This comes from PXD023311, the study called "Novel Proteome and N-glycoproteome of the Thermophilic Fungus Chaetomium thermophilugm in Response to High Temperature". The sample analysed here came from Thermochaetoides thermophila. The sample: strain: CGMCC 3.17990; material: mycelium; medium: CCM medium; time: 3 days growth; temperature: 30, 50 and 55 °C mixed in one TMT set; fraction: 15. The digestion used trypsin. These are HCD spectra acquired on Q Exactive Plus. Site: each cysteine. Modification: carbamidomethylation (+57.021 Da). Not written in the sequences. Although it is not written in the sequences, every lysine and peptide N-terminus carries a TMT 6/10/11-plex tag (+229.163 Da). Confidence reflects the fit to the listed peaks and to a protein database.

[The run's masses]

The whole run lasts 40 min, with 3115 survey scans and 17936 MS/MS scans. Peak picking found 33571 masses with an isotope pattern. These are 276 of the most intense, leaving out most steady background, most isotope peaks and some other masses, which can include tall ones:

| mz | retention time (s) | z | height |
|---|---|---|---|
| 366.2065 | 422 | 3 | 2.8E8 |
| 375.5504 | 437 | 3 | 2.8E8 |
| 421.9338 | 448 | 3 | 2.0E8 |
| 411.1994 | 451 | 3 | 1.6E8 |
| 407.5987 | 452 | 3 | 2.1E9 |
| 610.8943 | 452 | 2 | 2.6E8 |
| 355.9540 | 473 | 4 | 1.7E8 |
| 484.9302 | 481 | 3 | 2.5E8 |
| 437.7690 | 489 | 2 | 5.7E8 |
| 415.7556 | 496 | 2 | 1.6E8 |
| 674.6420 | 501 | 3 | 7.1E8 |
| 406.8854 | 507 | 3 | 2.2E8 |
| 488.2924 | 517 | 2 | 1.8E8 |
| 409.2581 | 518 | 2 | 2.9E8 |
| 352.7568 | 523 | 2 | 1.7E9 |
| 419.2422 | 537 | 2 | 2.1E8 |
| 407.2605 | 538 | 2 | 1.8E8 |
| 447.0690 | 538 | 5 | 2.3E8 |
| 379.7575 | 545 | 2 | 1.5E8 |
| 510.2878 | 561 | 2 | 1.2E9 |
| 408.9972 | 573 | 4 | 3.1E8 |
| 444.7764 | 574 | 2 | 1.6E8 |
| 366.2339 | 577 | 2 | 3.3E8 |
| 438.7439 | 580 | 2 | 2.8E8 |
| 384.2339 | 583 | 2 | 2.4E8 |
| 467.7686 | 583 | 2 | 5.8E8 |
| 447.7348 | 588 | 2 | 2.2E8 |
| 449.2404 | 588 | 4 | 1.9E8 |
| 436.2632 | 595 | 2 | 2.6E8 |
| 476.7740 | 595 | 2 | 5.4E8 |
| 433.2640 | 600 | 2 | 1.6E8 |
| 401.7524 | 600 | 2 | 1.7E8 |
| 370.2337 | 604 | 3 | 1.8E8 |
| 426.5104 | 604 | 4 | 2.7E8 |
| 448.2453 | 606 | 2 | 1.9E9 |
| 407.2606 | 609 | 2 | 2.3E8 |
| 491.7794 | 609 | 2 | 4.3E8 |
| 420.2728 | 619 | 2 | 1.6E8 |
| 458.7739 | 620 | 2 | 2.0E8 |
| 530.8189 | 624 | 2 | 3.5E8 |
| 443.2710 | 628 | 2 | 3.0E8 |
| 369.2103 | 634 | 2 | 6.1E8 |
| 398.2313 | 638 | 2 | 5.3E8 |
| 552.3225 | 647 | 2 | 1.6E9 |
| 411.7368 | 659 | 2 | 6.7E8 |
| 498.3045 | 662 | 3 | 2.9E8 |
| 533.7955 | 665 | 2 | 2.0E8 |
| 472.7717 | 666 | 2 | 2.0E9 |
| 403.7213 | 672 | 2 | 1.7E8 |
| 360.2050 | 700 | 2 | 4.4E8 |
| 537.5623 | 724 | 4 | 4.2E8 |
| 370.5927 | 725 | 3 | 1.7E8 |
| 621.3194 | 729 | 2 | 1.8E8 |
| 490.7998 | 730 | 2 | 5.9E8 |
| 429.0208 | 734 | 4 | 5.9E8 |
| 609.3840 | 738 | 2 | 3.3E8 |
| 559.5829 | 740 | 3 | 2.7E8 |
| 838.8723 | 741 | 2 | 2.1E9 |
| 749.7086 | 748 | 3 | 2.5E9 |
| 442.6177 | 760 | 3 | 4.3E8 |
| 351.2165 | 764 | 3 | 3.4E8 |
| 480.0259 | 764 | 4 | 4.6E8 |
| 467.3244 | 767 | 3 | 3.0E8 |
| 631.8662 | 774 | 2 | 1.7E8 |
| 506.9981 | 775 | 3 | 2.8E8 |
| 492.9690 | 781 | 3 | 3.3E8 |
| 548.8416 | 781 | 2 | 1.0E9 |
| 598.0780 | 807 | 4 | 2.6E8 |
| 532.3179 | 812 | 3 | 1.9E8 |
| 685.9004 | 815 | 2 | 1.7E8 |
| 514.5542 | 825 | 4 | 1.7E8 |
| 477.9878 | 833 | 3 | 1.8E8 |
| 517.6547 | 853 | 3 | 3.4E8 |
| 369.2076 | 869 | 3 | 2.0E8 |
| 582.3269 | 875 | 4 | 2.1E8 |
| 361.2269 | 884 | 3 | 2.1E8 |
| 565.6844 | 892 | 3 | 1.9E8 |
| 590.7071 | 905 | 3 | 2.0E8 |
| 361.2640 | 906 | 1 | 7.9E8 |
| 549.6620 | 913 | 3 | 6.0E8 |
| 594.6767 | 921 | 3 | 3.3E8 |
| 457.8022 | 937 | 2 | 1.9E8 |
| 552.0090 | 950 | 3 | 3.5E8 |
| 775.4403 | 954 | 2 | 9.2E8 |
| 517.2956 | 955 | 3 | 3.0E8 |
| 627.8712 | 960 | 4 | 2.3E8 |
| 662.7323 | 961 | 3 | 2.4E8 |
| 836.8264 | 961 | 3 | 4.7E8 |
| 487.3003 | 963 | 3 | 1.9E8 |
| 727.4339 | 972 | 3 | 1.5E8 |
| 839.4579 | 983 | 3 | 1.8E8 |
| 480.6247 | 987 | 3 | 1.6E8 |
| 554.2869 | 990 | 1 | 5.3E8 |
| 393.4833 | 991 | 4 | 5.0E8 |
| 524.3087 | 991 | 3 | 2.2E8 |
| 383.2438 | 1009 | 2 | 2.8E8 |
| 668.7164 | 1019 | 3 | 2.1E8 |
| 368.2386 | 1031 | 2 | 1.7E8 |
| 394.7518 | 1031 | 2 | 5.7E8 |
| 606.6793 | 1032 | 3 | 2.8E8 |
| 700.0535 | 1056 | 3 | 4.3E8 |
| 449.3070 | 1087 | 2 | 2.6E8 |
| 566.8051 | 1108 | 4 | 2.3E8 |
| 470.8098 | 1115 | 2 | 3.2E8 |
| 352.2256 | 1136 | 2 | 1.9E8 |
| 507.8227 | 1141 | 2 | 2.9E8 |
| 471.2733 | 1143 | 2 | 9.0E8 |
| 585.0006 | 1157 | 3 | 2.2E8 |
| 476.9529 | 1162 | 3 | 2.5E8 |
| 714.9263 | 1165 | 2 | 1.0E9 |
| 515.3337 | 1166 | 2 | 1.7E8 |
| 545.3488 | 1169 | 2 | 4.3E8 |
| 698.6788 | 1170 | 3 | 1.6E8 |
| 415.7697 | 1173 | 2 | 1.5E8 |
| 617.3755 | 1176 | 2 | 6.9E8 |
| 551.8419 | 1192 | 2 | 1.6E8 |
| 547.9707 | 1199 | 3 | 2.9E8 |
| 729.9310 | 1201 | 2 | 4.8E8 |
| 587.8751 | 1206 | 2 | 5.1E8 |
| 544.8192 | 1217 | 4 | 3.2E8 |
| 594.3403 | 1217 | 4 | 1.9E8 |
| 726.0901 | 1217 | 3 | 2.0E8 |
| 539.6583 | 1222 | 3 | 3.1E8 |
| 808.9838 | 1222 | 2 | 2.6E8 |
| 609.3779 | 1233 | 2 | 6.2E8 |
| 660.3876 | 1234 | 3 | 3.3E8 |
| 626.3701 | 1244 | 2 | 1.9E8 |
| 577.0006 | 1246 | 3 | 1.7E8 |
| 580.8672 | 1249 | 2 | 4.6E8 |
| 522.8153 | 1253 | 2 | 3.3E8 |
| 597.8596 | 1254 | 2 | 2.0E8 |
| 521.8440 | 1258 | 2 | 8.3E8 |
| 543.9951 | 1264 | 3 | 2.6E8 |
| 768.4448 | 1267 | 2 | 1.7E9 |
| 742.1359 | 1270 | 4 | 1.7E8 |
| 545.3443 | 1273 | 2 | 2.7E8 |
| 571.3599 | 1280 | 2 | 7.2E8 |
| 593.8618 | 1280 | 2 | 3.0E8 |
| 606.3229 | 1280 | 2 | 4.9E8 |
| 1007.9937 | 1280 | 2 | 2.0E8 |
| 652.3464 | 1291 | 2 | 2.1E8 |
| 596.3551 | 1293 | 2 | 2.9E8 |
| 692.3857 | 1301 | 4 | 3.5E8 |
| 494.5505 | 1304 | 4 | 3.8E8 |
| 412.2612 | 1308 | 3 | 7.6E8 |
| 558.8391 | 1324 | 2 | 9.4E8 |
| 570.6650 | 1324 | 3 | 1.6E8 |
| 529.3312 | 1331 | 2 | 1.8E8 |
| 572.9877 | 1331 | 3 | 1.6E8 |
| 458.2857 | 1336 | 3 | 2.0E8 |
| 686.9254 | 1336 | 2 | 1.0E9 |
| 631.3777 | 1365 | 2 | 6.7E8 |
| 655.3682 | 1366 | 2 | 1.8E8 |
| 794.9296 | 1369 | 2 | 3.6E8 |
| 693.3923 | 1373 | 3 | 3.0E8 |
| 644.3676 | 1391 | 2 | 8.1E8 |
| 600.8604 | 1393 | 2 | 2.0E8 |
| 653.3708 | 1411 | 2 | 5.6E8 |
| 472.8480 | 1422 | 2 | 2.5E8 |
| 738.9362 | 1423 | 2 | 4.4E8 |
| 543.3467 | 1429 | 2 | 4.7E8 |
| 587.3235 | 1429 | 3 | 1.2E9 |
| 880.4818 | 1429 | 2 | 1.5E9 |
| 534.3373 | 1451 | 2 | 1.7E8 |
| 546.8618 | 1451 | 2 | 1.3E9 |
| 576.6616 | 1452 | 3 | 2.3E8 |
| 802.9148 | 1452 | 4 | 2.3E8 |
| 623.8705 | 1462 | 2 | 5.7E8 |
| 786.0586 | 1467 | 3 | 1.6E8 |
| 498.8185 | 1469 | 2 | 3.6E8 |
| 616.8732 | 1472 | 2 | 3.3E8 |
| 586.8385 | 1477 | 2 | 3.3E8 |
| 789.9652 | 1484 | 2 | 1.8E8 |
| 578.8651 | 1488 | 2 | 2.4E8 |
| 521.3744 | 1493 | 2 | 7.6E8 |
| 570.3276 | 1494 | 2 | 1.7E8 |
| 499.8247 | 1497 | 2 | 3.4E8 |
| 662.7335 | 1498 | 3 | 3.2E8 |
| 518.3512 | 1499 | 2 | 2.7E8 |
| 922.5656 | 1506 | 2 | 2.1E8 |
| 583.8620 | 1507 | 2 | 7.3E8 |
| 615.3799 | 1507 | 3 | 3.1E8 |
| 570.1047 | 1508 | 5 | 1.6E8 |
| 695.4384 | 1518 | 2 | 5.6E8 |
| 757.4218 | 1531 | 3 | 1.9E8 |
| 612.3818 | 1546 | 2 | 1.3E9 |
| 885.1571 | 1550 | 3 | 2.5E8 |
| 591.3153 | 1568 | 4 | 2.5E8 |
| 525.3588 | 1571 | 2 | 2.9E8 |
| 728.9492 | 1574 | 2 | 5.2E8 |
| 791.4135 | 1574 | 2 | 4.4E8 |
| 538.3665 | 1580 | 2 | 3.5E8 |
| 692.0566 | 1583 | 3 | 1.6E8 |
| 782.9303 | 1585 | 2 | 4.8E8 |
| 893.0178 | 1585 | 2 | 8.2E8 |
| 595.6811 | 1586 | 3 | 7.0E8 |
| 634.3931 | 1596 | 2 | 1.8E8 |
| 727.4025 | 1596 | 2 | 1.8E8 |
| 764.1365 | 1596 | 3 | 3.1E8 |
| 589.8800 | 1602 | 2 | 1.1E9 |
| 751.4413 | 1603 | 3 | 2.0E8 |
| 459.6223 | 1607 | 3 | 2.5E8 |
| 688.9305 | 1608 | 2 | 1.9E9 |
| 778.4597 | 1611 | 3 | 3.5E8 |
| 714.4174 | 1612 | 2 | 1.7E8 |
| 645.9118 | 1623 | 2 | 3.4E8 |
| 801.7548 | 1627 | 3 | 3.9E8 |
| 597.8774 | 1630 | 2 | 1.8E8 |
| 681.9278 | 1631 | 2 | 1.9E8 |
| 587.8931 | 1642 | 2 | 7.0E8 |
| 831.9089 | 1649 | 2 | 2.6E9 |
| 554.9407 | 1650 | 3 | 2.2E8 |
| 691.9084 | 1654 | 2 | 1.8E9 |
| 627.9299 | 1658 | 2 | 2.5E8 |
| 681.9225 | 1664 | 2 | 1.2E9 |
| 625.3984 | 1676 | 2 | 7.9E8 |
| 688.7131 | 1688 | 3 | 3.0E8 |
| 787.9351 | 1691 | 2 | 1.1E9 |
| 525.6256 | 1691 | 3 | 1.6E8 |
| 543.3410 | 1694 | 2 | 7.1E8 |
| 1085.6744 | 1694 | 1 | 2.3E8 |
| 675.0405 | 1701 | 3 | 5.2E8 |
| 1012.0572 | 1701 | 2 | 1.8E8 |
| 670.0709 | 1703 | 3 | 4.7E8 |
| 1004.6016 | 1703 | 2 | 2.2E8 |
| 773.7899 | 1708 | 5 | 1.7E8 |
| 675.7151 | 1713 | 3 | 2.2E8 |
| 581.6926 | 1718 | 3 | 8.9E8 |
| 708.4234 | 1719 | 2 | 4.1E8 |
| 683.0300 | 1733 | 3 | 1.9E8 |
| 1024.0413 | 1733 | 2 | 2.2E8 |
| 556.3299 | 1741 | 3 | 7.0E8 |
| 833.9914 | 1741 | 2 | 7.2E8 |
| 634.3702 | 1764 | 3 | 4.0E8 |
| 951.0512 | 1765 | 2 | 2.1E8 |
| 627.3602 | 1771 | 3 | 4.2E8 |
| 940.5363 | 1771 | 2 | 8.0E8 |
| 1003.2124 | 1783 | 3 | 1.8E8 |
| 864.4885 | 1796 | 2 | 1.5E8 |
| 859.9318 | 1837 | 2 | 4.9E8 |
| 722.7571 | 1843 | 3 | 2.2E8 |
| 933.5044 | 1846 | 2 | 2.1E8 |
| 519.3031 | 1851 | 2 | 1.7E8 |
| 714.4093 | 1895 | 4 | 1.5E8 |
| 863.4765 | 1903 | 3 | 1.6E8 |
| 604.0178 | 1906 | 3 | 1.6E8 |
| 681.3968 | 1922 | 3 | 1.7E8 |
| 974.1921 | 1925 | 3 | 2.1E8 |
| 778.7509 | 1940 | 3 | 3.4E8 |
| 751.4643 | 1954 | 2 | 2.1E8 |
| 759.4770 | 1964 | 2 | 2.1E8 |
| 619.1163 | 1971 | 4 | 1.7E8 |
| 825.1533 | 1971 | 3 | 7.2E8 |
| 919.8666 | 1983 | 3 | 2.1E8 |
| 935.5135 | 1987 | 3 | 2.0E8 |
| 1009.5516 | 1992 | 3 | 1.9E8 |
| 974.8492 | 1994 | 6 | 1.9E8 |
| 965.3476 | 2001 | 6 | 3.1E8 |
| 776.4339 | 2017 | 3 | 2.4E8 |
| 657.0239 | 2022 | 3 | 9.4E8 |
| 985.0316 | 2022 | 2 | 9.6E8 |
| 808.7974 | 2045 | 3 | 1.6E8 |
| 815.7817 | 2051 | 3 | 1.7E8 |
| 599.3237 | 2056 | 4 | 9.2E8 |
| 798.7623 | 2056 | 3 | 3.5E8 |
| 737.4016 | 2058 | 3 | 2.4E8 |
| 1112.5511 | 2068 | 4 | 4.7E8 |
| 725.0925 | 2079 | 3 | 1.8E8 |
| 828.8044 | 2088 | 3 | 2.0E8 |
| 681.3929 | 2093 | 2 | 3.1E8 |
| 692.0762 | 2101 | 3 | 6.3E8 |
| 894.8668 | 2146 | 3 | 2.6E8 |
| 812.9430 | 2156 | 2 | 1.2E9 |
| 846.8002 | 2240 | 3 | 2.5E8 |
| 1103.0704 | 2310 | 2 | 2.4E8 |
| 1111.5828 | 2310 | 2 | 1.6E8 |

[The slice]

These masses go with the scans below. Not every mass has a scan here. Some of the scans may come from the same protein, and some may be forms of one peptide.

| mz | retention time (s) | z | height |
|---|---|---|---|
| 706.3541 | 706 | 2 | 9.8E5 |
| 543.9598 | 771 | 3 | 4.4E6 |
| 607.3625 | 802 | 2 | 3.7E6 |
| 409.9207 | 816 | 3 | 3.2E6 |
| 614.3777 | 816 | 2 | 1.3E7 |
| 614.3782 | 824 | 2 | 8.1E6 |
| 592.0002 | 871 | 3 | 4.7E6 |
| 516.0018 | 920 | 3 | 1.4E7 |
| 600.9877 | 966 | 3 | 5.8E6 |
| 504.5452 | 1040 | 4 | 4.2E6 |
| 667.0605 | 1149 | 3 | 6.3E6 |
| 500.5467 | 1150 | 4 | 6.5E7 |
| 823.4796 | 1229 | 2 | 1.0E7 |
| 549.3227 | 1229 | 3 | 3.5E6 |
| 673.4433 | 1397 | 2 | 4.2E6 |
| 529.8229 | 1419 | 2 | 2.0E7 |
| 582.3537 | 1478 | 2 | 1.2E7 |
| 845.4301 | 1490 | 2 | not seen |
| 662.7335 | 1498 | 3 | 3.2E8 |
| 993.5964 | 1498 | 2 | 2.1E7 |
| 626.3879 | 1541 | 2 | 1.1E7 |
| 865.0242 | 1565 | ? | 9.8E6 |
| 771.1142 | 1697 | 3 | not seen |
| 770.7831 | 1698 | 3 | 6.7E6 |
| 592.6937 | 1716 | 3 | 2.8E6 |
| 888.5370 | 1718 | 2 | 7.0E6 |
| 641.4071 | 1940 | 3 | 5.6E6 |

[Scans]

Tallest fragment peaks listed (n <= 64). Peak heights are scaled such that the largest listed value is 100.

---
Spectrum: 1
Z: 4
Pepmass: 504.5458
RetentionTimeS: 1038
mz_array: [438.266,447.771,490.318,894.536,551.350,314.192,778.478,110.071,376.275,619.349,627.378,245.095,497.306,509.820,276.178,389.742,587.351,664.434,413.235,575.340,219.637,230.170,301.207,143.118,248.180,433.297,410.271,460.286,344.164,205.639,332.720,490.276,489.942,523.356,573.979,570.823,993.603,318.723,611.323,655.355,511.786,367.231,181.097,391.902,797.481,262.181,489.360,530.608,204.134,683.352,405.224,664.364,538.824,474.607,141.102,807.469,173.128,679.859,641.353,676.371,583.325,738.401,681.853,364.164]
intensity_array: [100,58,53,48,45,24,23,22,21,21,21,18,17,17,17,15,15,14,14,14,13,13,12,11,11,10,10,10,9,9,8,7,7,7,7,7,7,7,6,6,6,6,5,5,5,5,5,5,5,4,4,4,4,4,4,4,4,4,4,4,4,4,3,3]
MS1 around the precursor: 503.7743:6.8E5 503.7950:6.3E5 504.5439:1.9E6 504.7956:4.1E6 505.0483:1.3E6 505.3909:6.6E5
Fragment matches: {"376.275": "y1", "433.297": "y2", "490.318": "y3", "627.378": "y4", "314.192": "y4 2+", "797.481": "y6", "894.536": "y7", "447.771": "y7 2+", "993.603": "y8", "497.306": "y8 2+", "570.823": "y9 2+", "619.349": "y10 2+", "413.235": "y10 3+", "676.371": "y11 2+", "301.207": "b1", "438.266": "b2", "219.637": "b2 2+", "551.350": "b3", "276.178": "b3 2+", "664.434": "b4", "332.720": "b4 2+", "778.478": "b5", "389.742": "b5 2+", "511.786": "b7 2+", "538.824": "y9-CH4SO 2+", "587.351": "y10-CH4SO 2+", "410.271": "a2", "523.356": "a3", "245.095": "internal PM[+15.9949]", "344.164": "internal PM[+15.9949]V", "367.231": "internal VPGL", "405.224": "internal PGLH", "611.323": "internal PM[+15.9949]VPGL", "110.071": "Imm-H", "230.170": "whole tag"}
Proposed peptide: AHLLNPM[+15.9949]VPGLHGGK - 99%
Source protein: Tyrosine--tRNA ligase (CTHT_0045260, G0S9B8, Chaetomium thermophilum)

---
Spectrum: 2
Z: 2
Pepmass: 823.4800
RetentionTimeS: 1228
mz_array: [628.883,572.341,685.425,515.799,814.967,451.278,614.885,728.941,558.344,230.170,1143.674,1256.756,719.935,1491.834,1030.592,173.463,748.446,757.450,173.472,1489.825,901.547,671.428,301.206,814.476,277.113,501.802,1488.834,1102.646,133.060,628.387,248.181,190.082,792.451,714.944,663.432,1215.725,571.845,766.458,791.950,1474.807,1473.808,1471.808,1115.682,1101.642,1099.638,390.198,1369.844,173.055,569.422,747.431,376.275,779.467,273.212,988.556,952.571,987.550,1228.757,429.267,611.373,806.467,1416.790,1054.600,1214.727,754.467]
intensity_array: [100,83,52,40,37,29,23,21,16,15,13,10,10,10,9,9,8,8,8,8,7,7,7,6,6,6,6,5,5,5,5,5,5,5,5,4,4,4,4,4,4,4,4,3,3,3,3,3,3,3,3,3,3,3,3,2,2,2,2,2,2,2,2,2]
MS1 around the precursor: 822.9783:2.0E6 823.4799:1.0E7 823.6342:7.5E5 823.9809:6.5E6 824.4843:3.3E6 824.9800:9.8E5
Fragment matches: {"133.060": "y1", "190.082": "y2", "277.113": "y3", "390.198": "y4", "301.206": "b1", "429.267": "b2", "901.547": "b4", "1030.592": "b5", "515.799": "b5 2+", "1143.674": "b6", "572.341": "b6 2+", "1256.756": "b7", "628.883": "b7 2+", "1369.844": "b8", "685.425": "b8 2+", "728.941": "b9 2+", "757.450": "b10 2+", "173.055": "y2-NH3", "719.935": "b9-H2O 2+", "748.446": "b10-H2O 2+", "273.212": "a1", "1115.682": "a6", "1228.757": "a7", "814.476": "p-H2O 2+", "814.967": "p-NH3 2+", "230.170": "whole tag"}
Proposed peptide: AQKDELILSGN - 99%
Source protein: 60S ribosomal protein l9-like protein (CTHT_0009740, G0S0E5, Chaetomium thermophilum)

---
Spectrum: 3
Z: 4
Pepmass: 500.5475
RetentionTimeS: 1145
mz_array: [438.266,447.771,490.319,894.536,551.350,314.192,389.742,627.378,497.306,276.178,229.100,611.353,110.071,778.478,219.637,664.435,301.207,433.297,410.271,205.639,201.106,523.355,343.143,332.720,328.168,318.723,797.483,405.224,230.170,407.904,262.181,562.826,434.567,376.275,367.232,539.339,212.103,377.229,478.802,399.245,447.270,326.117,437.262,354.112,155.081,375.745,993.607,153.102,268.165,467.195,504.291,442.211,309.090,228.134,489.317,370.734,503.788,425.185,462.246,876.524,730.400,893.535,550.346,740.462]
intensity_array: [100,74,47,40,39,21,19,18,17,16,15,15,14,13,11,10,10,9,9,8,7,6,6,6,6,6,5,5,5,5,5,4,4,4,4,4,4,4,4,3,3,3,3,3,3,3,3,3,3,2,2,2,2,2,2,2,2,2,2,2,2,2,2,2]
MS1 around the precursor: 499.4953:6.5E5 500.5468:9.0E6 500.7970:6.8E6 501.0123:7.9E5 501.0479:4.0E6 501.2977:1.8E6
Relative to scan 1, this peptide measures about 15.99 Da lighter. The peaks in common include that scan's y3, y4, y4 2+, y6, y7, y7 2+, y8 and y8 2+. Shifted by that mass, divided by the ion's charge: scan 1's b7 2+ to 503.788, y9 2+ to 562.826, y10 2+ to 611.353, y10 3+ to 407.904.
Fragment matches: {"376.275": "y1", "433.297": "y2", "490.319": "y3", "627.378": "y4", "314.192": "y4 2+", "740.462": "y5", "370.734": "y5 2+", "797.483": "y6", "399.245": "y6 2+", "894.536": "y7", "447.771": "y7 2+", "993.607": "y8", "497.306": "y8 2+", "562.826": "y9 2+", "611.353": "y10 2+", "407.904": "y10 3+", "301.207": "b1", "438.266": "b2", "219.637": "b2 2+", "551.350": "b3", "276.178": "b3 2+", "664.435": "b4", "332.720": "b4 2+", "778.478": "b5", "389.742": "b5 2+", "503.788": "b7 2+", "410.271": "a2", "523.355": "a3", "155.081": "internal PG", "201.106": "internal PM-CO", "212.103": "internal NP", "228.134": "internal LN", "229.100": "internal PM", "268.165": "internal PGL", "328.168": "internal PMV", "343.143": "internal NPM", "367.232": "internal VPGL", "405.224": "internal PGLH", "442.211": "internal NPMV", "462.246": "internal PGLHG", "110.071": "Imm-H", "230.170": "whole tag", "504.291": "b7 2+ isotope"}
Proposed peptide: AHLLNPMVPGLHGGK - 99%
Source protein: Tyrosine--tRNA ligase (CTHT_0045260, G0S9B8, Chaetomium thermophilum)

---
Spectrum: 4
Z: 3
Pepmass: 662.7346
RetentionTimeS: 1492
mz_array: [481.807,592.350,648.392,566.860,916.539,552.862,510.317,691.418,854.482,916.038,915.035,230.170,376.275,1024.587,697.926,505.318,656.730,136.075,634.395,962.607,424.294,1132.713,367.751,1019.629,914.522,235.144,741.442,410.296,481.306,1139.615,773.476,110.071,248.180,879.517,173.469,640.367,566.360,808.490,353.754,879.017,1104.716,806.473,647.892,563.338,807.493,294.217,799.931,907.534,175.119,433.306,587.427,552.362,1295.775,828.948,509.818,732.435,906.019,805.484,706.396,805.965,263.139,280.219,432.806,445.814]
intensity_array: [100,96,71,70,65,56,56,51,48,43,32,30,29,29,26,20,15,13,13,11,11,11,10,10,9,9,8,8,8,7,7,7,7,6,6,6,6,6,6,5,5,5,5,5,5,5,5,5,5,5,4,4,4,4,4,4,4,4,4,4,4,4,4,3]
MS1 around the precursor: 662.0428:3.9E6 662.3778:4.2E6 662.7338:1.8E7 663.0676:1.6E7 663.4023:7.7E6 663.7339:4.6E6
Fragment matches: {"376.275": "y1", "505.318": "y2", "592.350": "y3", "691.418": "y4", "854.482": "y5", "1024.587": "y7", "1139.615": "y8", "587.427": "b1", "294.217": "b1 2+", "367.751": "b2 2+", "424.294": "b3 2+", "962.607": "b4", "481.807": "b4 2+", "1019.629": "b5", "510.317": "b5 2+", "1132.713": "b6", "566.860": "b6 2+", "1295.775": "b7", "648.392": "b7 2+", "697.926": "b8 2+", "741.442": "b9 2+", "805.965": "b10 2+", "732.435": "b9-H2O 2+", "1104.716": "a6", "656.730": "p-H2O 3+", "235.144": "internal YV-CO", "263.139": "internal YV", "136.075": "Imm-Y", "230.170": "whole tag", "806.473": "b10 2+ isotope"}
Proposed peptide: KFLDGIYVSEK - 99%
Source protein: 60S ribosomal protein l9-like protein (CTHT_0009740, G0S0E5, Chaetomium thermophilum)

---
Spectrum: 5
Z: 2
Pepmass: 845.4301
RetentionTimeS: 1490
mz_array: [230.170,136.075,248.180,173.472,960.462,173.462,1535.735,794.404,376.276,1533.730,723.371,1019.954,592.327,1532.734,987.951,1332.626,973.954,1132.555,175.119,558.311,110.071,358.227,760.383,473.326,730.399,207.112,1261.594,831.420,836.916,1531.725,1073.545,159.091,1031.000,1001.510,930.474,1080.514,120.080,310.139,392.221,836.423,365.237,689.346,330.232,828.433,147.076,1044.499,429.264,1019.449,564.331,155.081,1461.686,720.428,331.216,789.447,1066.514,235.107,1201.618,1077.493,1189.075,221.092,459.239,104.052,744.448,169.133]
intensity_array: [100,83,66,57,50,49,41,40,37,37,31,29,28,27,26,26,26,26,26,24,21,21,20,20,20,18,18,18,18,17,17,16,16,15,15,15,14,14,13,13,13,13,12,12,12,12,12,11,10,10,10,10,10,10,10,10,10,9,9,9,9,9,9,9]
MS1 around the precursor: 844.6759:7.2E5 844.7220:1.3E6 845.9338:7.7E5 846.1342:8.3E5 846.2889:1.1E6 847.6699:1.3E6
Fragment matches: {"175.119": "y1", "730.399": "y5", "930.474": "y7", "1001.510": "y8", "1132.555": "y9", "1261.594": "y10", "1332.626": "y11", "358.227": "b1", "429.264": "b2", "558.311": "b3", "689.346": "b4", "760.383": "b5", "831.420": "b6", "960.462": "b7", "1073.545": "b8", "330.232": "a1", "836.423": "p-H2O 2+", "836.916": "p-NH3 2+", "104.052": "Imm-M", "159.091": "Imm-W", "230.170": "whole tag"}
Proposed peptide: QAEMAAEIQQWR - 99%
Source protein: Uncharacterized protein (CTHT_0056830, G0SCD5, Chaetomium thermophilum)

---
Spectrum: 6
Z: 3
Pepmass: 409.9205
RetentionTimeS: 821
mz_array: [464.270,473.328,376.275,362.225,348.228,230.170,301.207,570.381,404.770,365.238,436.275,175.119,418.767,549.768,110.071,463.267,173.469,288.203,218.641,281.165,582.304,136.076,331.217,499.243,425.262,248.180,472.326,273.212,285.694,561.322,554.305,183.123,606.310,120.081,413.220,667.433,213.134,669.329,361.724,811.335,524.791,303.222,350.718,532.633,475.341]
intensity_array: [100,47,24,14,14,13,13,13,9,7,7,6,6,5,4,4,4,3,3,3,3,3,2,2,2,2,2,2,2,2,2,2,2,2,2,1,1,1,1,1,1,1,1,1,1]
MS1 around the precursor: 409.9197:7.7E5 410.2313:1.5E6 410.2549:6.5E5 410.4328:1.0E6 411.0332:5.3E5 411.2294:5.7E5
Fragment matches: {"376.275": "y1", "473.328": "y2", "570.381": "y3", "285.694": "y3 2+", "667.433": "y4", "301.207": "b1", "464.270": "b2", "561.322": "b3", "273.212": "a1", "436.275": "a2", "136.076": "Imm-Y", "230.170": "whole tag"}
Proposed peptide: AYPPPPK - 99%
Source protein: Tyrosine--tRNA ligase (CTHT_0045260, G0S9B8, Chaetomium thermophilum)

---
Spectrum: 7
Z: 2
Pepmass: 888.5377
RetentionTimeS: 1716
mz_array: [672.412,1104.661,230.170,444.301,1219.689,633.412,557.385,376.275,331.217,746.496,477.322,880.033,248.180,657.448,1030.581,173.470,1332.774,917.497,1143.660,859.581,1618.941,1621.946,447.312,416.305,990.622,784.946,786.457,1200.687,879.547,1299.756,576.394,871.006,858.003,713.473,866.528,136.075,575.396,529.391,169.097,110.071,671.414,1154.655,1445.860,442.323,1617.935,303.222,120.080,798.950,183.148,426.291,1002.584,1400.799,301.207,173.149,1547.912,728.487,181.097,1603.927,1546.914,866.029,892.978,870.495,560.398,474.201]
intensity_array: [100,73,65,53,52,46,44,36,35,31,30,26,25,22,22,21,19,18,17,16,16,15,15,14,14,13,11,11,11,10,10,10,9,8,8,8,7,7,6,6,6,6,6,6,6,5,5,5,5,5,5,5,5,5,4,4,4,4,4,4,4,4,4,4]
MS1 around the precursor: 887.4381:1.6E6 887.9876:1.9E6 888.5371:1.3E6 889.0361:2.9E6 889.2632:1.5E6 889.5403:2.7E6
Fragment matches: {"376.275": "y1", "477.322": "y2", "576.394": "y3", "633.412": "y4", "746.496": "y5", "859.581": "y6", "990.622": "y7", "1104.661": "y8", "1219.689": "y9", "1332.774": "y10", "1445.860": "y11", "331.217": "b1", "444.301": "b2", "557.385": "b3", "672.412": "b4", "786.457": "b5", "917.497": "b6", "1030.581": "b7", "1143.660": "b8", "1200.687": "b9", "1299.756": "b10", "1400.799": "b11", "728.487": "y5-H2O", "426.291": "b2-H2O", "303.222": "a1", "416.305": "a2", "529.391": "a3", "1002.584": "a7", "880.033": "p-NH3 2+", "474.201": "internal IN[+0.9840]NM", "230.170": "whole tag"}
Proposed peptide: TIIN[+0.9840]NMIIGVTK - 99%
Source protein: 60S ribosomal protein l9-like protein (CTHT_0009740, G0S0E5, Chaetomium thermophilum)

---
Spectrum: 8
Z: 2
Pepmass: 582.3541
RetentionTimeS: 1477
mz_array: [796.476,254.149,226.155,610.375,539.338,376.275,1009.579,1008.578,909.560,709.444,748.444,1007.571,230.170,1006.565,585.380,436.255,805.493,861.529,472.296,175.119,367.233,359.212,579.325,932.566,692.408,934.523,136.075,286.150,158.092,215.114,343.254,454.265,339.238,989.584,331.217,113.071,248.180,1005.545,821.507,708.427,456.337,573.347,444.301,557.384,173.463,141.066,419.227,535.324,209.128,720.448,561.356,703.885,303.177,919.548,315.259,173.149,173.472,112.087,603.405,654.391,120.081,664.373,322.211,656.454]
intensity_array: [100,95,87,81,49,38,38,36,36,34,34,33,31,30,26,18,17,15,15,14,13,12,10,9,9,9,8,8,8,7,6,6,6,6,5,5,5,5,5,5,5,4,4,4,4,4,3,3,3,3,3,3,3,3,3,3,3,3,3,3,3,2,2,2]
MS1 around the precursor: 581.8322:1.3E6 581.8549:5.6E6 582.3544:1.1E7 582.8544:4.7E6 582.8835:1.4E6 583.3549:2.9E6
Fragment matches: {"175.119": "y1", "303.177": "y3", "579.325": "y5", "692.408": "y6", "805.493": "y7", "359.212": "b1", "472.296": "b2", "585.380": "b3", "748.444": "b4", "861.529": "b5", "932.566": "b6", "989.584": "b7", "158.092": "y1-NH3", "215.114": "y2-NH3", "286.150": "y3-NH3", "331.217": "a1", "444.301": "a2", "557.384": "a3", "720.448": "a4", "573.347": "p-H2O 2+", "112.087": "Imm-R-NH3", "136.075": "Imm-Y", "230.170": "whole tag"}
Proposed peptide: ELIYLAGR - 99%
Source protein: Mmc1 C-terminal domain-containing protein (CTHT_0065250, G0SG69, Chaetomium thermophilum)

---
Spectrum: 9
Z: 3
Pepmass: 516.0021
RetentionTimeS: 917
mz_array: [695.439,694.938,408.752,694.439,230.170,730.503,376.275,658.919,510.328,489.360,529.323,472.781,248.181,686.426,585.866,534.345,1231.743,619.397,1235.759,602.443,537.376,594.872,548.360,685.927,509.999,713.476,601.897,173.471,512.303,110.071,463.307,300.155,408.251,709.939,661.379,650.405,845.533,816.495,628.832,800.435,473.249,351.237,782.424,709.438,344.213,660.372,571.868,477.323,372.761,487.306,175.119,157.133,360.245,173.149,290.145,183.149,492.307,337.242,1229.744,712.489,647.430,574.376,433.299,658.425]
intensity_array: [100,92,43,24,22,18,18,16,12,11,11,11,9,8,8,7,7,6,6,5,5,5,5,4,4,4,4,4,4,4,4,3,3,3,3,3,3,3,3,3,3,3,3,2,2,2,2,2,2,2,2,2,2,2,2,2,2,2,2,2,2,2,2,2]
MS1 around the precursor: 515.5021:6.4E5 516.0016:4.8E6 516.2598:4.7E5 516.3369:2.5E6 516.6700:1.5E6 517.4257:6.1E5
Fragment matches: {"376.275": "y1", "489.360": "y2", "602.443": "y3", "730.503": "y4", "845.533": "y5", "601.897": "y6 2+", "344.213": "b1", "351.237": "b2 2+", "816.495": "b3", "408.752": "b3 2+", "472.781": "b4 2+", "529.323": "b5 2+", "585.866": "b6 2+", "712.489": "y4-H2O", "713.476": "y4-NH3", "509.999": "p-H2O 3+", "510.328": "p-NH3 3+", "230.170": "whole tag"}
Proposed peptide: NKDQLLK - 99%
Source protein: Myosin-1 (CTHT_0058670, G0SCX1, Chaetomium thermophilum)

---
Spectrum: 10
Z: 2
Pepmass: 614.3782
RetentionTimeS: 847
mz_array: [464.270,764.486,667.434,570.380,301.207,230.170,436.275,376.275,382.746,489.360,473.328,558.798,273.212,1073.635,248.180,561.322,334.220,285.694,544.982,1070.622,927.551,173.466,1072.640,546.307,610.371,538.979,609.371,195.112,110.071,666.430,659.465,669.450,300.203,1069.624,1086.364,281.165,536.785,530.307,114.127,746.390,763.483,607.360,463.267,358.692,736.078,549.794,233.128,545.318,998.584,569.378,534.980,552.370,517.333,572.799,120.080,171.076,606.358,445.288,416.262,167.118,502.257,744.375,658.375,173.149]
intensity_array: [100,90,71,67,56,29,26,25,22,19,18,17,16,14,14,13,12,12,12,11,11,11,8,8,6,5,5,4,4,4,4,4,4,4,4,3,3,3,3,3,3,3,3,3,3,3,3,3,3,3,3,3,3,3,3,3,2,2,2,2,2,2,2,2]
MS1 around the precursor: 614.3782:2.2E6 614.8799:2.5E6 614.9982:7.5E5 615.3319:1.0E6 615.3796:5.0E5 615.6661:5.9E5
Same neutral mass as scan 6, at another charge and at about the same time. Recurring here: scan 6's b1, b2, b3, y1, y2, y3 and y4.
Fragment matches: {"376.275": "y1", "473.328": "y2", "570.380": "y3", "667.434": "y4", "334.220": "y4 2+", "764.486": "y5", "382.746": "y5 2+", "927.551": "y6", "301.207": "b1", "464.270": "b2", "561.322": "b3", "658.375": "b4", "552.370": "y3-H2O", "273.212": "a1", "436.275": "a2", "167.118": "internal PP-CO", "195.112": "internal PP", "230.170": "whole tag"}
Proposed peptide: AYPPPPK - 99%
Source protein: Tyrosine--tRNA ligase (CTHT_0045260, G0S9B8, Chaetomium thermophilum)

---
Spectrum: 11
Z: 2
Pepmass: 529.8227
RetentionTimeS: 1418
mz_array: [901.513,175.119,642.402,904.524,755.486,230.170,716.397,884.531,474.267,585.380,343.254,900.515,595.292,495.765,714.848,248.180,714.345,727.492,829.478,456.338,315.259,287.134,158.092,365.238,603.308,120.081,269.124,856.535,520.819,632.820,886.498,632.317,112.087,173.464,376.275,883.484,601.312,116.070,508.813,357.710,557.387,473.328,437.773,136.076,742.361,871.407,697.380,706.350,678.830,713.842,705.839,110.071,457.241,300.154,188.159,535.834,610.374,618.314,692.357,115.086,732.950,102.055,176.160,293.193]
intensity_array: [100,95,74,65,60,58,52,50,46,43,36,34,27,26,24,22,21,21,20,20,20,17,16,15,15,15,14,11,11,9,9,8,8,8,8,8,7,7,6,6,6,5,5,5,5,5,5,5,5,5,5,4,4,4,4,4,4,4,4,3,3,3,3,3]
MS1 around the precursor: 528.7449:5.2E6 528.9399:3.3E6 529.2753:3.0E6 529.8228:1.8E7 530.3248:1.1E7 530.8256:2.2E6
Fragment matches: {"175.119": "y1", "474.267": "y4", "603.308": "y5", "716.397": "y6", "343.254": "b1", "456.338": "b2", "585.380": "b3", "642.402": "b4", "755.486": "b5", "884.531": "b6", "158.092": "y1-NH3", "287.134": "y2-NH3", "457.241": "y4-NH3", "315.259": "a1", "557.387": "a3", "727.492": "a5", "856.535": "a6", "520.819": "p-H2O 2+", "300.154": "internal LEG", "102.055": "Imm-E", "112.087": "Imm-R-NH3", "230.170": "whole tag"}
Proposed peptide: ILEGLER - 99%
Source protein: Zn(2)-C6 fungal-type domain-containing protein (CTHT_0050850, G0SD53, Chaetomium thermophilum)

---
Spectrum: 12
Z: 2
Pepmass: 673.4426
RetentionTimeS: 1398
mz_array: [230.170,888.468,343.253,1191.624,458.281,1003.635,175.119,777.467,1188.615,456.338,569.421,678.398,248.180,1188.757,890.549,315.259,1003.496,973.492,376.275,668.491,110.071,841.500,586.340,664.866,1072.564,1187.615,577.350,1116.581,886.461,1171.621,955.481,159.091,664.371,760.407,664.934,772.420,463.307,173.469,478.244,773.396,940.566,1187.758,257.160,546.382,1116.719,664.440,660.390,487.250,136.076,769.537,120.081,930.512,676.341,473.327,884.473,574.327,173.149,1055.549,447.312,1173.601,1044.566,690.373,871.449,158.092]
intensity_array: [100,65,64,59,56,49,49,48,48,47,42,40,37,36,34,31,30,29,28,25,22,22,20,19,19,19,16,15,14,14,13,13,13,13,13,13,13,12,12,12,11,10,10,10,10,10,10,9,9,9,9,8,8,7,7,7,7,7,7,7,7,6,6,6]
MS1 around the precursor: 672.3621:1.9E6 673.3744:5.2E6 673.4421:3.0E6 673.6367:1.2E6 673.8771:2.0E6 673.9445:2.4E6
Fragment matches: {"376.275": "y1", "463.307": "y2", "577.350": "y3", "678.398": "y4", "777.467": "y5", "890.549": "y6", "1003.635": "y7", "343.253": "b1", "456.338": "b2", "569.421": "b3", "668.491": "b4", "769.537": "b5", "660.390": "y4-H2O", "315.259": "a1", "664.440": "p-H2O 2+", "664.934": "p-NH3 2+", "230.170": "whole tag"}
Proposed peptide: ILIVTNSK - 99%
Source protein: Myosin-1 (CTHT_0058670, G0SCX1, Chaetomium thermophilum)

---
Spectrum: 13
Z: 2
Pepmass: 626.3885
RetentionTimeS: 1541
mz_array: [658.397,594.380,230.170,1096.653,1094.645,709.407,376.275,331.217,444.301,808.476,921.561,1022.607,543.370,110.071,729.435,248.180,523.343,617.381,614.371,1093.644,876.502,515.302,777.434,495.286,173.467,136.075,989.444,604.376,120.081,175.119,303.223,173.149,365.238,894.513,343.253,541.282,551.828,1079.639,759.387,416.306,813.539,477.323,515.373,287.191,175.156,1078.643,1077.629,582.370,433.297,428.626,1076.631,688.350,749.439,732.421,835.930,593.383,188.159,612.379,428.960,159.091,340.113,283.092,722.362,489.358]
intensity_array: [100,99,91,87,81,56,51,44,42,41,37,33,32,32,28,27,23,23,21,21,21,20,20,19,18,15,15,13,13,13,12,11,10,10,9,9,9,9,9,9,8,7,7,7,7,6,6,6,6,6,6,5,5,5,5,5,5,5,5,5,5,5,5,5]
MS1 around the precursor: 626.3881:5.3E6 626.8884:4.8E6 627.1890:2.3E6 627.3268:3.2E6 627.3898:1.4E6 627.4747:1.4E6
Fragment matches: {"376.275": "y1", "523.343": "y2", "594.380": "y3", "709.407": "y4", "808.476": "y5", "921.561": "y6", "331.217": "b1", "444.301": "b2", "543.370": "b3", "658.397": "b4", "729.435": "b5", "876.502": "b6", "303.223": "a1", "416.306": "a2", "515.373": "a3", "617.381": "p-H2O 2+", "120.081": "Imm-F", "230.170": "whole tag"}
Proposed peptide: TLVDAFK - 99%
Source protein: Mmc1 C-terminal domain-containing protein (CTHT_0065250, G0SG69, Chaetomium thermophilum)

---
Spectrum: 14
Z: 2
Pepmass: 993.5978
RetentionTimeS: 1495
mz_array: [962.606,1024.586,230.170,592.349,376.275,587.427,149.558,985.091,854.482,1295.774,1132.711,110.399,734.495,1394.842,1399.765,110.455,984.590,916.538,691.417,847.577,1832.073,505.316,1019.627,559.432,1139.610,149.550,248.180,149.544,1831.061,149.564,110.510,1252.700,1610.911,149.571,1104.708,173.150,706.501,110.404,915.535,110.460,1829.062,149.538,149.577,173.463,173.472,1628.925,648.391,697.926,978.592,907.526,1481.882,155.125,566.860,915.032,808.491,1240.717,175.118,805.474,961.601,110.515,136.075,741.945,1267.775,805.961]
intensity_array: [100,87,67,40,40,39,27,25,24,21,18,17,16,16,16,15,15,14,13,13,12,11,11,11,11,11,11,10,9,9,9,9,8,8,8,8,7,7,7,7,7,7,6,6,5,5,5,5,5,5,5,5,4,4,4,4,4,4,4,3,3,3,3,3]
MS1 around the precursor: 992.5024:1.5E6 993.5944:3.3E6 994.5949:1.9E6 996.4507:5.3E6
Same neutral mass as scan 4, in a different charge state and at about the same time. Recurring here: scan 4's b10 2+, y1, y2, y3, y4, y5, y7 and y8.
Fragment matches: {"376.275": "y1", "505.316": "y2", "592.349": "y3", "691.417": "y4", "854.482": "y5", "1024.586": "y7", "1139.610": "y8", "1252.700": "y9", "1399.765": "y10", "587.427": "b1", "734.495": "b2", "847.577": "b3", "962.606": "b4", "1019.627": "b5", "1132.711": "b6", "566.860": "b6 2+", "1295.774": "b7", "648.391": "b7 2+", "1394.842": "b8", "697.926": "b8 2+", "1481.882": "b9", "1610.911": "b10", "805.961": "b10 2+", "559.432": "a1", "706.501": "a2", "1267.775": "a7", "984.590": "p-H2O 2+", "985.091": "p-NH3 2+", "136.075": "Imm-Y", "230.170": "whole tag"}
Proposed peptide: KFLDGIYVSEK - 99%
Source protein: 60S ribosomal protein l9-like protein (CTHT_0009740, G0S0E5, Chaetomium thermophilum)

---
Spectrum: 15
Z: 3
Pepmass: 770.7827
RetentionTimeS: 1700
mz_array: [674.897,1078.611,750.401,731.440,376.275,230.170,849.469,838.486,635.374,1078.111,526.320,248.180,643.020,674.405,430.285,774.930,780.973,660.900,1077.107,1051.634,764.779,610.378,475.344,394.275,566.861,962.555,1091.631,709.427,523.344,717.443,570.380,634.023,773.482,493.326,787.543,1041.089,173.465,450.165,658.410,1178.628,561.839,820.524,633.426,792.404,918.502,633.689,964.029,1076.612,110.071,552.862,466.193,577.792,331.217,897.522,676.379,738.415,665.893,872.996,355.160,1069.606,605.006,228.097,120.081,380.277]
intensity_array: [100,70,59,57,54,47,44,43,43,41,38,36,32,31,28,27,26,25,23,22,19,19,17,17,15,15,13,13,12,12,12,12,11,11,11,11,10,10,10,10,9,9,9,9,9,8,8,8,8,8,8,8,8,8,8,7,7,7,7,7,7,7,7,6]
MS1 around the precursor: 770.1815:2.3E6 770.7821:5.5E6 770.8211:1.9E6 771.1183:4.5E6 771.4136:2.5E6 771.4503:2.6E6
Fragment matches: {"376.275": "y1", "475.344": "y2", "635.374": "y3", "750.401": "y4", "849.469": "y5", "962.555": "y6", "1178.628": "y8", "430.285": "b2", "787.543": "b3", "394.275": "b3 2+", "493.326": "b5 2+", "566.861": "b6 2+", "610.378": "b7 2+", "674.897": "b8 2+", "731.440": "b9 2+", "780.973": "b10 2+", "838.486": "b11 2+", "918.502": "b12 2+", "665.893": "b8-H2O 2+", "764.779": "p-H2O 3+", "120.081": "Imm-F", "230.170": "whole tag"}
Proposed peptide: SLKPTFSEIVDCVK - 99%
Source protein: 2'-phosphotransferase (CTHT_0025470, G0S5Z5, Chaetomium thermophilum)

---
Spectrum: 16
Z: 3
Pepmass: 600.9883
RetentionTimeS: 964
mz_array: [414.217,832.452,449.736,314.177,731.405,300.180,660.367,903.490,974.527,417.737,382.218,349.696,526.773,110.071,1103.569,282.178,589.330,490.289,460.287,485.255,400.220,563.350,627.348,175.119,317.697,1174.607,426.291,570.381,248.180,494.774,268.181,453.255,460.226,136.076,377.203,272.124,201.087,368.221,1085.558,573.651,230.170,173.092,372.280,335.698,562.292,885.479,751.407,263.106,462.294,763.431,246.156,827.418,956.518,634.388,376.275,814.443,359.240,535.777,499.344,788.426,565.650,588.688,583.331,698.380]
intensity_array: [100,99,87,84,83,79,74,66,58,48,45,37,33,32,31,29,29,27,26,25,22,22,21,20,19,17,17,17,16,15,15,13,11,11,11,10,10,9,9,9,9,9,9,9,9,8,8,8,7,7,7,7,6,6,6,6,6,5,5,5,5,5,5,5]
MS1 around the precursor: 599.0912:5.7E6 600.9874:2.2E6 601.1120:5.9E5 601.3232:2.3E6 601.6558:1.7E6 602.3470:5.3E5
Fragment matches: {"175.119": "y1", "246.156": "y2", "359.240": "y3", "460.287": "y4", "589.330": "y5", "660.367": "y6", "731.405": "y7", "832.452": "y8", "903.490": "y9", "974.527": "y10", "1103.569": "y11", "1174.607": "y12", "377.203": "b1", "490.289": "b2", "627.348": "b3", "314.177": "b3 2+", "698.380": "b4", "349.696": "b4 2+", "414.217": "b5 2+", "449.736": "b6 2+", "485.255": "b7 2+", "535.777": "b8 2+", "814.443": "y8-H2O", "885.479": "y9-H2O", "956.518": "y10-H2O", "1085.558": "y11-H2O", "426.291": "b2-CH4SO", "563.350": "b3-CH4SO", "634.388": "b4-CH4SO", "763.431": "b5-CH4SO", "526.773": "b8-H2O 2+", "562.292": "b9-H2O 2+", "462.294": "a2", "173.092": "internal AT", "201.087": "internal AE", "272.124": "internal AEA", "110.071": "Imm-H", "230.170": "whole tag"}
Proposed peptide: M[+15.9949]IHAEAATAAETLAR - 99%
Source protein: Uncharacterized protein (CTHT_0056830, G0SCD5, Chaetomium thermophilum)

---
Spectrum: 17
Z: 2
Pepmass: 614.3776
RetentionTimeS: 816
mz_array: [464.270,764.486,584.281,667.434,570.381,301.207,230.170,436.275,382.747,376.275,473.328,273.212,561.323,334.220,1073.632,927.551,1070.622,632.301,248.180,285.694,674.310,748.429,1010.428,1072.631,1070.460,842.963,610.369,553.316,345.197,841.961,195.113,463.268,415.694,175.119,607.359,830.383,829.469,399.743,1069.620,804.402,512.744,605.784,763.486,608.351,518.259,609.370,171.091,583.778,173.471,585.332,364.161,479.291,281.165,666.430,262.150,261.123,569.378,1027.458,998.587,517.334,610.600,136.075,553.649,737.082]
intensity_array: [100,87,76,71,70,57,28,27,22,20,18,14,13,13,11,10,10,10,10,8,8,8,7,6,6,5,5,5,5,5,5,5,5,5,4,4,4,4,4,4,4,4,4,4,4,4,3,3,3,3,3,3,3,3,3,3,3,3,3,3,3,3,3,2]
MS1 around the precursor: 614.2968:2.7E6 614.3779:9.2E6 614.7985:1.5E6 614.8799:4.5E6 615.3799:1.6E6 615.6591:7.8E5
The same neutral mass as scan 6, at another charge and at about the same time. The peaks in common include that scan's b1, b2, b3, y1, y2, y3 and y4.
Fragment matches: {"376.275": "y1", "473.328": "y2", "570.381": "y3", "667.434": "y4", "334.220": "y4 2+", "764.486": "y5", "382.747": "y5 2+", "927.551": "y6", "301.207": "b1", "464.270": "b2", "561.323": "b3", "273.212": "a1", "436.275": "a2", "195.113": "internal PP", "261.123": "internal YP", "136.075": "Imm-Y", "230.170": "whole tag"}
Proposed peptide: AYPPPPK - 99%
Source protein: Tyrosine--tRNA ligase (CTHT_0045260, G0S9B8, Chaetomium thermophilum)

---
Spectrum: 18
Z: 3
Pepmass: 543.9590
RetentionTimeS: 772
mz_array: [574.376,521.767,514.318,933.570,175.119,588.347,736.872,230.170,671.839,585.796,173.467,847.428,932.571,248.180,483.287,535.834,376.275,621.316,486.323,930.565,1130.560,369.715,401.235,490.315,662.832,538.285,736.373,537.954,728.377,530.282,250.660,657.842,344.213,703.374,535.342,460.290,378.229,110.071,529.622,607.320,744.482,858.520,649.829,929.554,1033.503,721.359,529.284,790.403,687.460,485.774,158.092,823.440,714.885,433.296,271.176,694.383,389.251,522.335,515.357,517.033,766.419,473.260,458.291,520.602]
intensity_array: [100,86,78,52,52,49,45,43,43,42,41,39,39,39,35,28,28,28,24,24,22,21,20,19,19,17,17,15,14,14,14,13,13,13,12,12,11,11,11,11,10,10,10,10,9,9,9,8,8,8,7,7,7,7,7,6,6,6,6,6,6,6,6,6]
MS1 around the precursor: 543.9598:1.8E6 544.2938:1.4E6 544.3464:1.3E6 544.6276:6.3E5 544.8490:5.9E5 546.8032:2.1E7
Fragment matches: {"175.119": "y1", "389.251": "y3", "460.290": "y4", "588.347": "y5", "703.374": "y6", "790.403": "y7", "847.428": "y8", "1033.503": "y9", "1130.560": "y10", "344.213": "b1", "250.660": "b2 2+", "521.767": "b7 2+", "585.796": "b8 2+", "621.316": "b9 2+", "671.839": "b10 2+", "728.377": "b11 2+", "158.092": "y1-NH3", "271.176": "y2-NH3", "483.287": "b2-NH3", "766.419": "b4-NH3", "823.440": "b5-NH3", "662.832": "b10-H2O 2+", "537.954": "p-H2O 3+", "538.285": "p-NH3 3+", "230.170": "whole tag"}
Proposed peptide: NRPWGSDQATLR - 99%
Source protein: Zn(2)-C6 fungal-type domain-containing protein (CTHT_0055390, G0SC00, Chaetomium thermophilum)

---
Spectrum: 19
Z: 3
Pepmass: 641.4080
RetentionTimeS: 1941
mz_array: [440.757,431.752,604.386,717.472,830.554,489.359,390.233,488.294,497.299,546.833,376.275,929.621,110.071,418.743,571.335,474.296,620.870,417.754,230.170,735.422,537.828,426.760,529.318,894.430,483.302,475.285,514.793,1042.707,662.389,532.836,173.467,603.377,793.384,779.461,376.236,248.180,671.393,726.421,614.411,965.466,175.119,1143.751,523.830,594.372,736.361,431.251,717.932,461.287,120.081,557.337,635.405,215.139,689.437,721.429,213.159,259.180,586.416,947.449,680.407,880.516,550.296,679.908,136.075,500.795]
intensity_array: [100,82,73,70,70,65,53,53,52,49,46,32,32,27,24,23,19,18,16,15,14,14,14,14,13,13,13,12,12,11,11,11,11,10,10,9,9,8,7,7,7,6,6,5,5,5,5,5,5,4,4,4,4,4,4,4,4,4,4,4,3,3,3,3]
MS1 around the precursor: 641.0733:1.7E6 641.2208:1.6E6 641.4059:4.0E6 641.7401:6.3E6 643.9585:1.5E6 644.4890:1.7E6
Fragment matches: {"376.275": "y1", "489.359": "y2", "604.386": "y3", "717.472": "y4", "830.554": "y5", "929.621": "y6", "1042.707": "y7", "1143.751": "y8", "529.318": "b3", "779.461": "b5", "390.233": "b5 2+", "440.757": "b6 2+", "497.299": "b7 2+", "546.833": "b8 2+", "603.377": "b9 2+", "431.752": "b6-H2O 2+", "488.294": "b7-H2O 2+", "537.828": "b8-H2O 2+", "594.372": "b9-H2O 2+", "635.405": "p-H2O 3+", "213.159": "internal LV", "215.139": "internal TL", "110.071": "Imm-H", "230.170": "whole tag"}
Proposed peptide: EIGLHTLVLLDIK - 99%
Source protein: Diphthine methyl ester synthase (CTHT_0035270, G0S6Q9, Chaetomium thermophilum)

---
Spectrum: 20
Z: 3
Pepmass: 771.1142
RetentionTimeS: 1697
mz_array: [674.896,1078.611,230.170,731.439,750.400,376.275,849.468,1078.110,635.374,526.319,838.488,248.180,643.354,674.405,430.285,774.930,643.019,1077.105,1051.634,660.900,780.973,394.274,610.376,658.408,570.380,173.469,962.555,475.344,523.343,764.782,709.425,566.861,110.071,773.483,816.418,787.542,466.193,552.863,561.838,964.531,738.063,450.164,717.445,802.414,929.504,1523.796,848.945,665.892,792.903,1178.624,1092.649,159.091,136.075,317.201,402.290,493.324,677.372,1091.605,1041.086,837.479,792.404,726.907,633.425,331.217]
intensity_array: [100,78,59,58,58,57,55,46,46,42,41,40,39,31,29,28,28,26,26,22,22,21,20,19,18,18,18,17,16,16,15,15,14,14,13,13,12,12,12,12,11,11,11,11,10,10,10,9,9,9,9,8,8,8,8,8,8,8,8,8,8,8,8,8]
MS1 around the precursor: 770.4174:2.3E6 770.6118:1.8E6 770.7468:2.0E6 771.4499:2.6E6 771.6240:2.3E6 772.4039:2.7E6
Fragment matches: {"376.275": "y1", "475.344": "y2", "635.374": "y3", "750.400": "y4", "849.468": "y5", "962.555": "y6", "1091.605": "y7", "1178.624": "y8", "1523.796": "y11", "317.201": "b1", "430.285": "b2", "787.542": "b3", "394.274": "b3 2+", "493.324": "b5 2+", "566.861": "b6 2+", "610.376": "b7 2+", "674.896": "b8 2+", "731.439": "b9 2+", "780.973": "b10 2+", "838.488": "b11 2+", "665.892": "b8-H2O 2+", "402.290": "a2", "764.782": "p-H2O 3+", "230.170": "whole tag"}
Proposed peptide: SLKPTFSEIVDCVK via the M+1 peak - 99%
Source protein: 2'-phosphotransferase (CTHT_0025470, G0S5Z5, Chaetomium thermophilum)

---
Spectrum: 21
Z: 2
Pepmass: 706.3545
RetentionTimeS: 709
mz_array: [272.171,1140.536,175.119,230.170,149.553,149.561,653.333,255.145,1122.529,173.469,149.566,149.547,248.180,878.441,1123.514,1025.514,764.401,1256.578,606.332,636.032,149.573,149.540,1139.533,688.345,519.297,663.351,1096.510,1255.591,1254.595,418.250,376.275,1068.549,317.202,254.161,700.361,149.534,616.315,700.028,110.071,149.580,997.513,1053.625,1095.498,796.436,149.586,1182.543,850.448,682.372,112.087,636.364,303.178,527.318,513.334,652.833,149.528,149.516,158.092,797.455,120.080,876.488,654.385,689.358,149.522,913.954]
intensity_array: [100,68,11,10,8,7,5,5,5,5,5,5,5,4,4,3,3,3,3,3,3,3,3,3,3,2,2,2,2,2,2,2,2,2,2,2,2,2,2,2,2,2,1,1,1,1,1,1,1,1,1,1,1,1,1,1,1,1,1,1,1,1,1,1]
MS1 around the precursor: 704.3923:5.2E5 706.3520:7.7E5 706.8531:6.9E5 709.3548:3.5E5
Fragment matches: {"175.119": "y1", "272.171": "y2", "1095.498": "y10", "317.202": "b1", "418.250": "b2", "519.297": "b3", "606.332": "b4", "663.351": "b5", "764.401": "b6", "878.441": "b7", "1025.514": "b8", "1140.536": "b9", "158.092": "y1-NH3", "254.161": "y2-H2O", "255.145": "y2-NH3", "1122.529": "b9-H2O", "1123.514": "b9-NH3", "850.448": "a7", "997.513": "a8", "112.087": "Imm-R-NH3", "120.080": "Imm-F", "230.170": "whole tag"}
Proposed peptide: STTSGTNFDPR - 99%
Source protein: Mmc1 C-terminal domain-containing protein (CTHT_0065250, G0SG69, Chaetomium thermophilum)

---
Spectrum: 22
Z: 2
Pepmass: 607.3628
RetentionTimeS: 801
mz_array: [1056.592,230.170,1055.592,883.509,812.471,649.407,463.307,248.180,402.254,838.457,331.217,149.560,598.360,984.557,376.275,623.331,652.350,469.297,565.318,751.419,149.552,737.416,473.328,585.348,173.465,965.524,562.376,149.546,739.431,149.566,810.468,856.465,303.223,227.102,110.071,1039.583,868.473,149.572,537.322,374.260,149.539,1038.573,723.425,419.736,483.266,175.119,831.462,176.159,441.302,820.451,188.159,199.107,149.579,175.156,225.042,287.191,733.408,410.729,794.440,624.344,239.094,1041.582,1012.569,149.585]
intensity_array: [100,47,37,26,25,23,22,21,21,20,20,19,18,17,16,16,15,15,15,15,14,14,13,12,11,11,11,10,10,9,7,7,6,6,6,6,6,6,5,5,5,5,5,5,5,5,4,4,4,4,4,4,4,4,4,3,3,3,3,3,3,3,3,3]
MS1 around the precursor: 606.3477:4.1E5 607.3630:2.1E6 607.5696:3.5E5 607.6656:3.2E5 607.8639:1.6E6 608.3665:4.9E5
Fragment matches: {"376.275": "y1", "463.307": "y2", "562.376": "y3", "649.407": "y4", "812.471": "y5", "883.509": "y6", "331.217": "b1", "402.254": "b2", "565.318": "b3", "652.350": "b4", "751.419": "b5", "838.457": "b6", "733.408": "b5-H2O", "303.223": "a1", "374.260": "a2", "537.322": "a3", "723.425": "a5", "598.360": "p-H2O 2+", "230.170": "whole tag"}
Proposed peptide: TAYSVSK - 99%
Source protein: Uncharacterized protein (CTHT_0055470, G0SC08, Chaetomium thermophilum)

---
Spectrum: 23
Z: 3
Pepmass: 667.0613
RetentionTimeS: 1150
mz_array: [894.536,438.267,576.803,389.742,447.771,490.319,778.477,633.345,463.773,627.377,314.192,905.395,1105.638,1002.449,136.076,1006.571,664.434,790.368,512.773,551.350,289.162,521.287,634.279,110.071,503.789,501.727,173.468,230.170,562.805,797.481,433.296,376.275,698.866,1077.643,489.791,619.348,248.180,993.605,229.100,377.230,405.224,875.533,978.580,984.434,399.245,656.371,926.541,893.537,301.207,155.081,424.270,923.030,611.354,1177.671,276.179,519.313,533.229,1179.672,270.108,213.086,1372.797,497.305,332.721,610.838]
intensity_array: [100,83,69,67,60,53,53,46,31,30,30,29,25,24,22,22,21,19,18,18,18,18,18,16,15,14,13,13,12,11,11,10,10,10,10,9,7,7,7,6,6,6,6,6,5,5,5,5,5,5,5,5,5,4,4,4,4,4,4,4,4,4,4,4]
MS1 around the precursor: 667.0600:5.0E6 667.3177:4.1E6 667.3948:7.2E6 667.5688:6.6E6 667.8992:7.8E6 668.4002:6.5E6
Same neutral mass as scan 3, in a different charge state and at about the same time. The peaks in common include that scan's y4 2+, y6, y6 2+, y7, y7 2+, y8, y8 2+ and y10 2+.
Fragment matches: {"376.275": "y1", "433.296": "y2", "490.319": "y3", "627.377": "y4", "314.192": "y4 2+", "797.481": "y6", "399.245": "y6 2+", "894.536": "y7", "447.771": "y7 2+", "993.605": "y8", "497.305": "y8 2+", "611.354": "y10 2+", "301.207": "b1", "438.267": "b2", "551.350": "b3", "276.179": "b3 2+", "664.434": "b4", "332.721": "b4 2+", "778.477": "b5", "389.742": "b5 2+", "875.533": "b6", "1006.571": "b7", "503.789": "b7 2+", "1105.638": "b8", "1372.797": "b11", "978.580": "a7", "1077.643": "a8", "155.081": "internal PG", "229.100": "internal PM", "405.224": "internal PGLH", "110.071": "Imm-H", "230.170": "whole tag"}
Proposed peptide: AHLLNPMVPGLHGGK - 99%
Source protein: Tyrosine--tRNA ligase (CTHT_0045260, G0S9B8, Chaetomium thermophilum)

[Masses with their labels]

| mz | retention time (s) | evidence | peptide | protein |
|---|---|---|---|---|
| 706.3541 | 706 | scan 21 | STTSGTNFDPR | Mmc1 C-terminal domain-containing protein (G0SG69) |
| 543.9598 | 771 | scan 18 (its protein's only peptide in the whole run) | NRPWGSDQATLR | Zn(2)-C6 fungal-type domain-containing protein (G0SC00) (rests on one peptide) |
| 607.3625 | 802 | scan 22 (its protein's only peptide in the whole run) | TAYSVSK | Uncharacterized protein (G0SC08) (rests on one peptide) |
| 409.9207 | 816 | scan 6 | AYPPPPK | Tyrosine--tRNA ligase (G0S9B8) |
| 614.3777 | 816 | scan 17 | AYPPPPK | Tyrosine--tRNA ligase (G0S9B8) |
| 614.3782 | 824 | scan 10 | AYPPPPK | Tyrosine--tRNA ligase (G0S9B8) |
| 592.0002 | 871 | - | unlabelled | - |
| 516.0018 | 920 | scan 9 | NKDQLLK | Myosin-1 (G0SCX1) |
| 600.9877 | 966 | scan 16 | M[+15.9949]IHAEAATAAETLAR | Uncharacterized protein (G0SCD5) |
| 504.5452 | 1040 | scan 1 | AHLLNPM[+15.9949]VPGLHGGK | Tyrosine--tRNA ligase (G0S9B8) |
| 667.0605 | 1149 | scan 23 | AHLLNPMVPGLHGGK | Tyrosine--tRNA ligase (G0S9B8) |
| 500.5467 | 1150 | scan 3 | AHLLNPMVPGLHGGK | Tyrosine--tRNA ligase (G0S9B8) |
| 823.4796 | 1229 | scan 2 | AQKDELILSGN | 60S ribosomal protein l9-like protein (G0S0E5) |
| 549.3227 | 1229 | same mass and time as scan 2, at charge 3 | AQKDELILSGN | 60S ribosomal protein l9-like protein (G0S0E5) |
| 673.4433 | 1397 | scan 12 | ILIVTNSK | Myosin-1 (G0SCX1) |
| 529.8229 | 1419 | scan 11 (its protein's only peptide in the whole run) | ILEGLER | Zn(2)-C6 fungal-type domain-containing protein (G0SD53) (rests on one peptide) |
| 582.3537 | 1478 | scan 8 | ELIYLAGR | Mmc1 C-terminal domain-containing protein (G0SG69) |
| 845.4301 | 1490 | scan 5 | QAEMAAEIQQWR | Uncharacterized protein (G0SCD5) |
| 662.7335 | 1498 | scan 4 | KFLDGIYVSEK | 60S ribosomal protein l9-like protein (G0S0E5) |
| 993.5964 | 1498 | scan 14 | KFLDGIYVSEK | 60S ribosomal protein l9-like protein (G0S0E5) |
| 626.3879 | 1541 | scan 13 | TLVDAFK | Mmc1 C-terminal domain-containing protein (G0SG69) |
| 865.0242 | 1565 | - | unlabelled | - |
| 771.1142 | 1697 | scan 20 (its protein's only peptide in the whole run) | SLKPTFSEIVDCVK via the M+1 peak | 2'-phosphotransferase (G0S5Z5) (rests on one peptide) |
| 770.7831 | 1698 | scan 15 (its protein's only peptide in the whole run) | SLKPTFSEIVDCVK | 2'-phosphotransferase (G0S5Z5) (rests on one peptide) |
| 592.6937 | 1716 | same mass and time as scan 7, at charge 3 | TIIN[+0.9840]NMIIGVTK | 60S ribosomal protein l9-like protein (G0S0E5) |
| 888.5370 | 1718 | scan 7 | TIIN[+0.9840]NMIIGVTK | 60S ribosomal protein l9-like protein (G0S0E5) |
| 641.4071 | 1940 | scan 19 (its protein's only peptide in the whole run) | EIGLHTLVLLDIK | Diphthine methyl ester synthase (G0S6Q9) (rests on one peptide) |

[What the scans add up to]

- Scans 1, 3, 6, 10, 17 and 23: 2 peptides of Tyrosine--tRNA ligase (CTHT_0045260, G0S9B8, Chaetomium thermophilum). These scans cover residues 208-222 and 346-352 of its 399 residues.
- Scans 2, 4, 7 and 14: 3 peptides of 60S ribosomal protein l9-like protein (CTHT_0009740, G0S0E5, Chaetomium thermophilum). These scans cover residues 110-121, 178-188 and 213-223 of its 229 residues.
- Scans 5 and 16: 2 peptides of Uncharacterized protein (CTHT_0056830, G0SCD5, Chaetomium thermophilum). These scans cover residues 427-441 and 446-457 of its 497 residues.
- Scans 8, 13 and 21: 3 peptides of Mmc1 C-terminal domain-containing protein (CTHT_0065250, G0SG69, Chaetomium thermophilum). These scans cover residues 83-93, 494-501 and 633-639 of its 673 residues.
- Scans 9 and 12: 2 peptides of Myosin-1 (CTHT_0058670, G0SCX1, Chaetomium thermophilum). These scans cover residues 542-548 and 837-844 of its 1214 residues.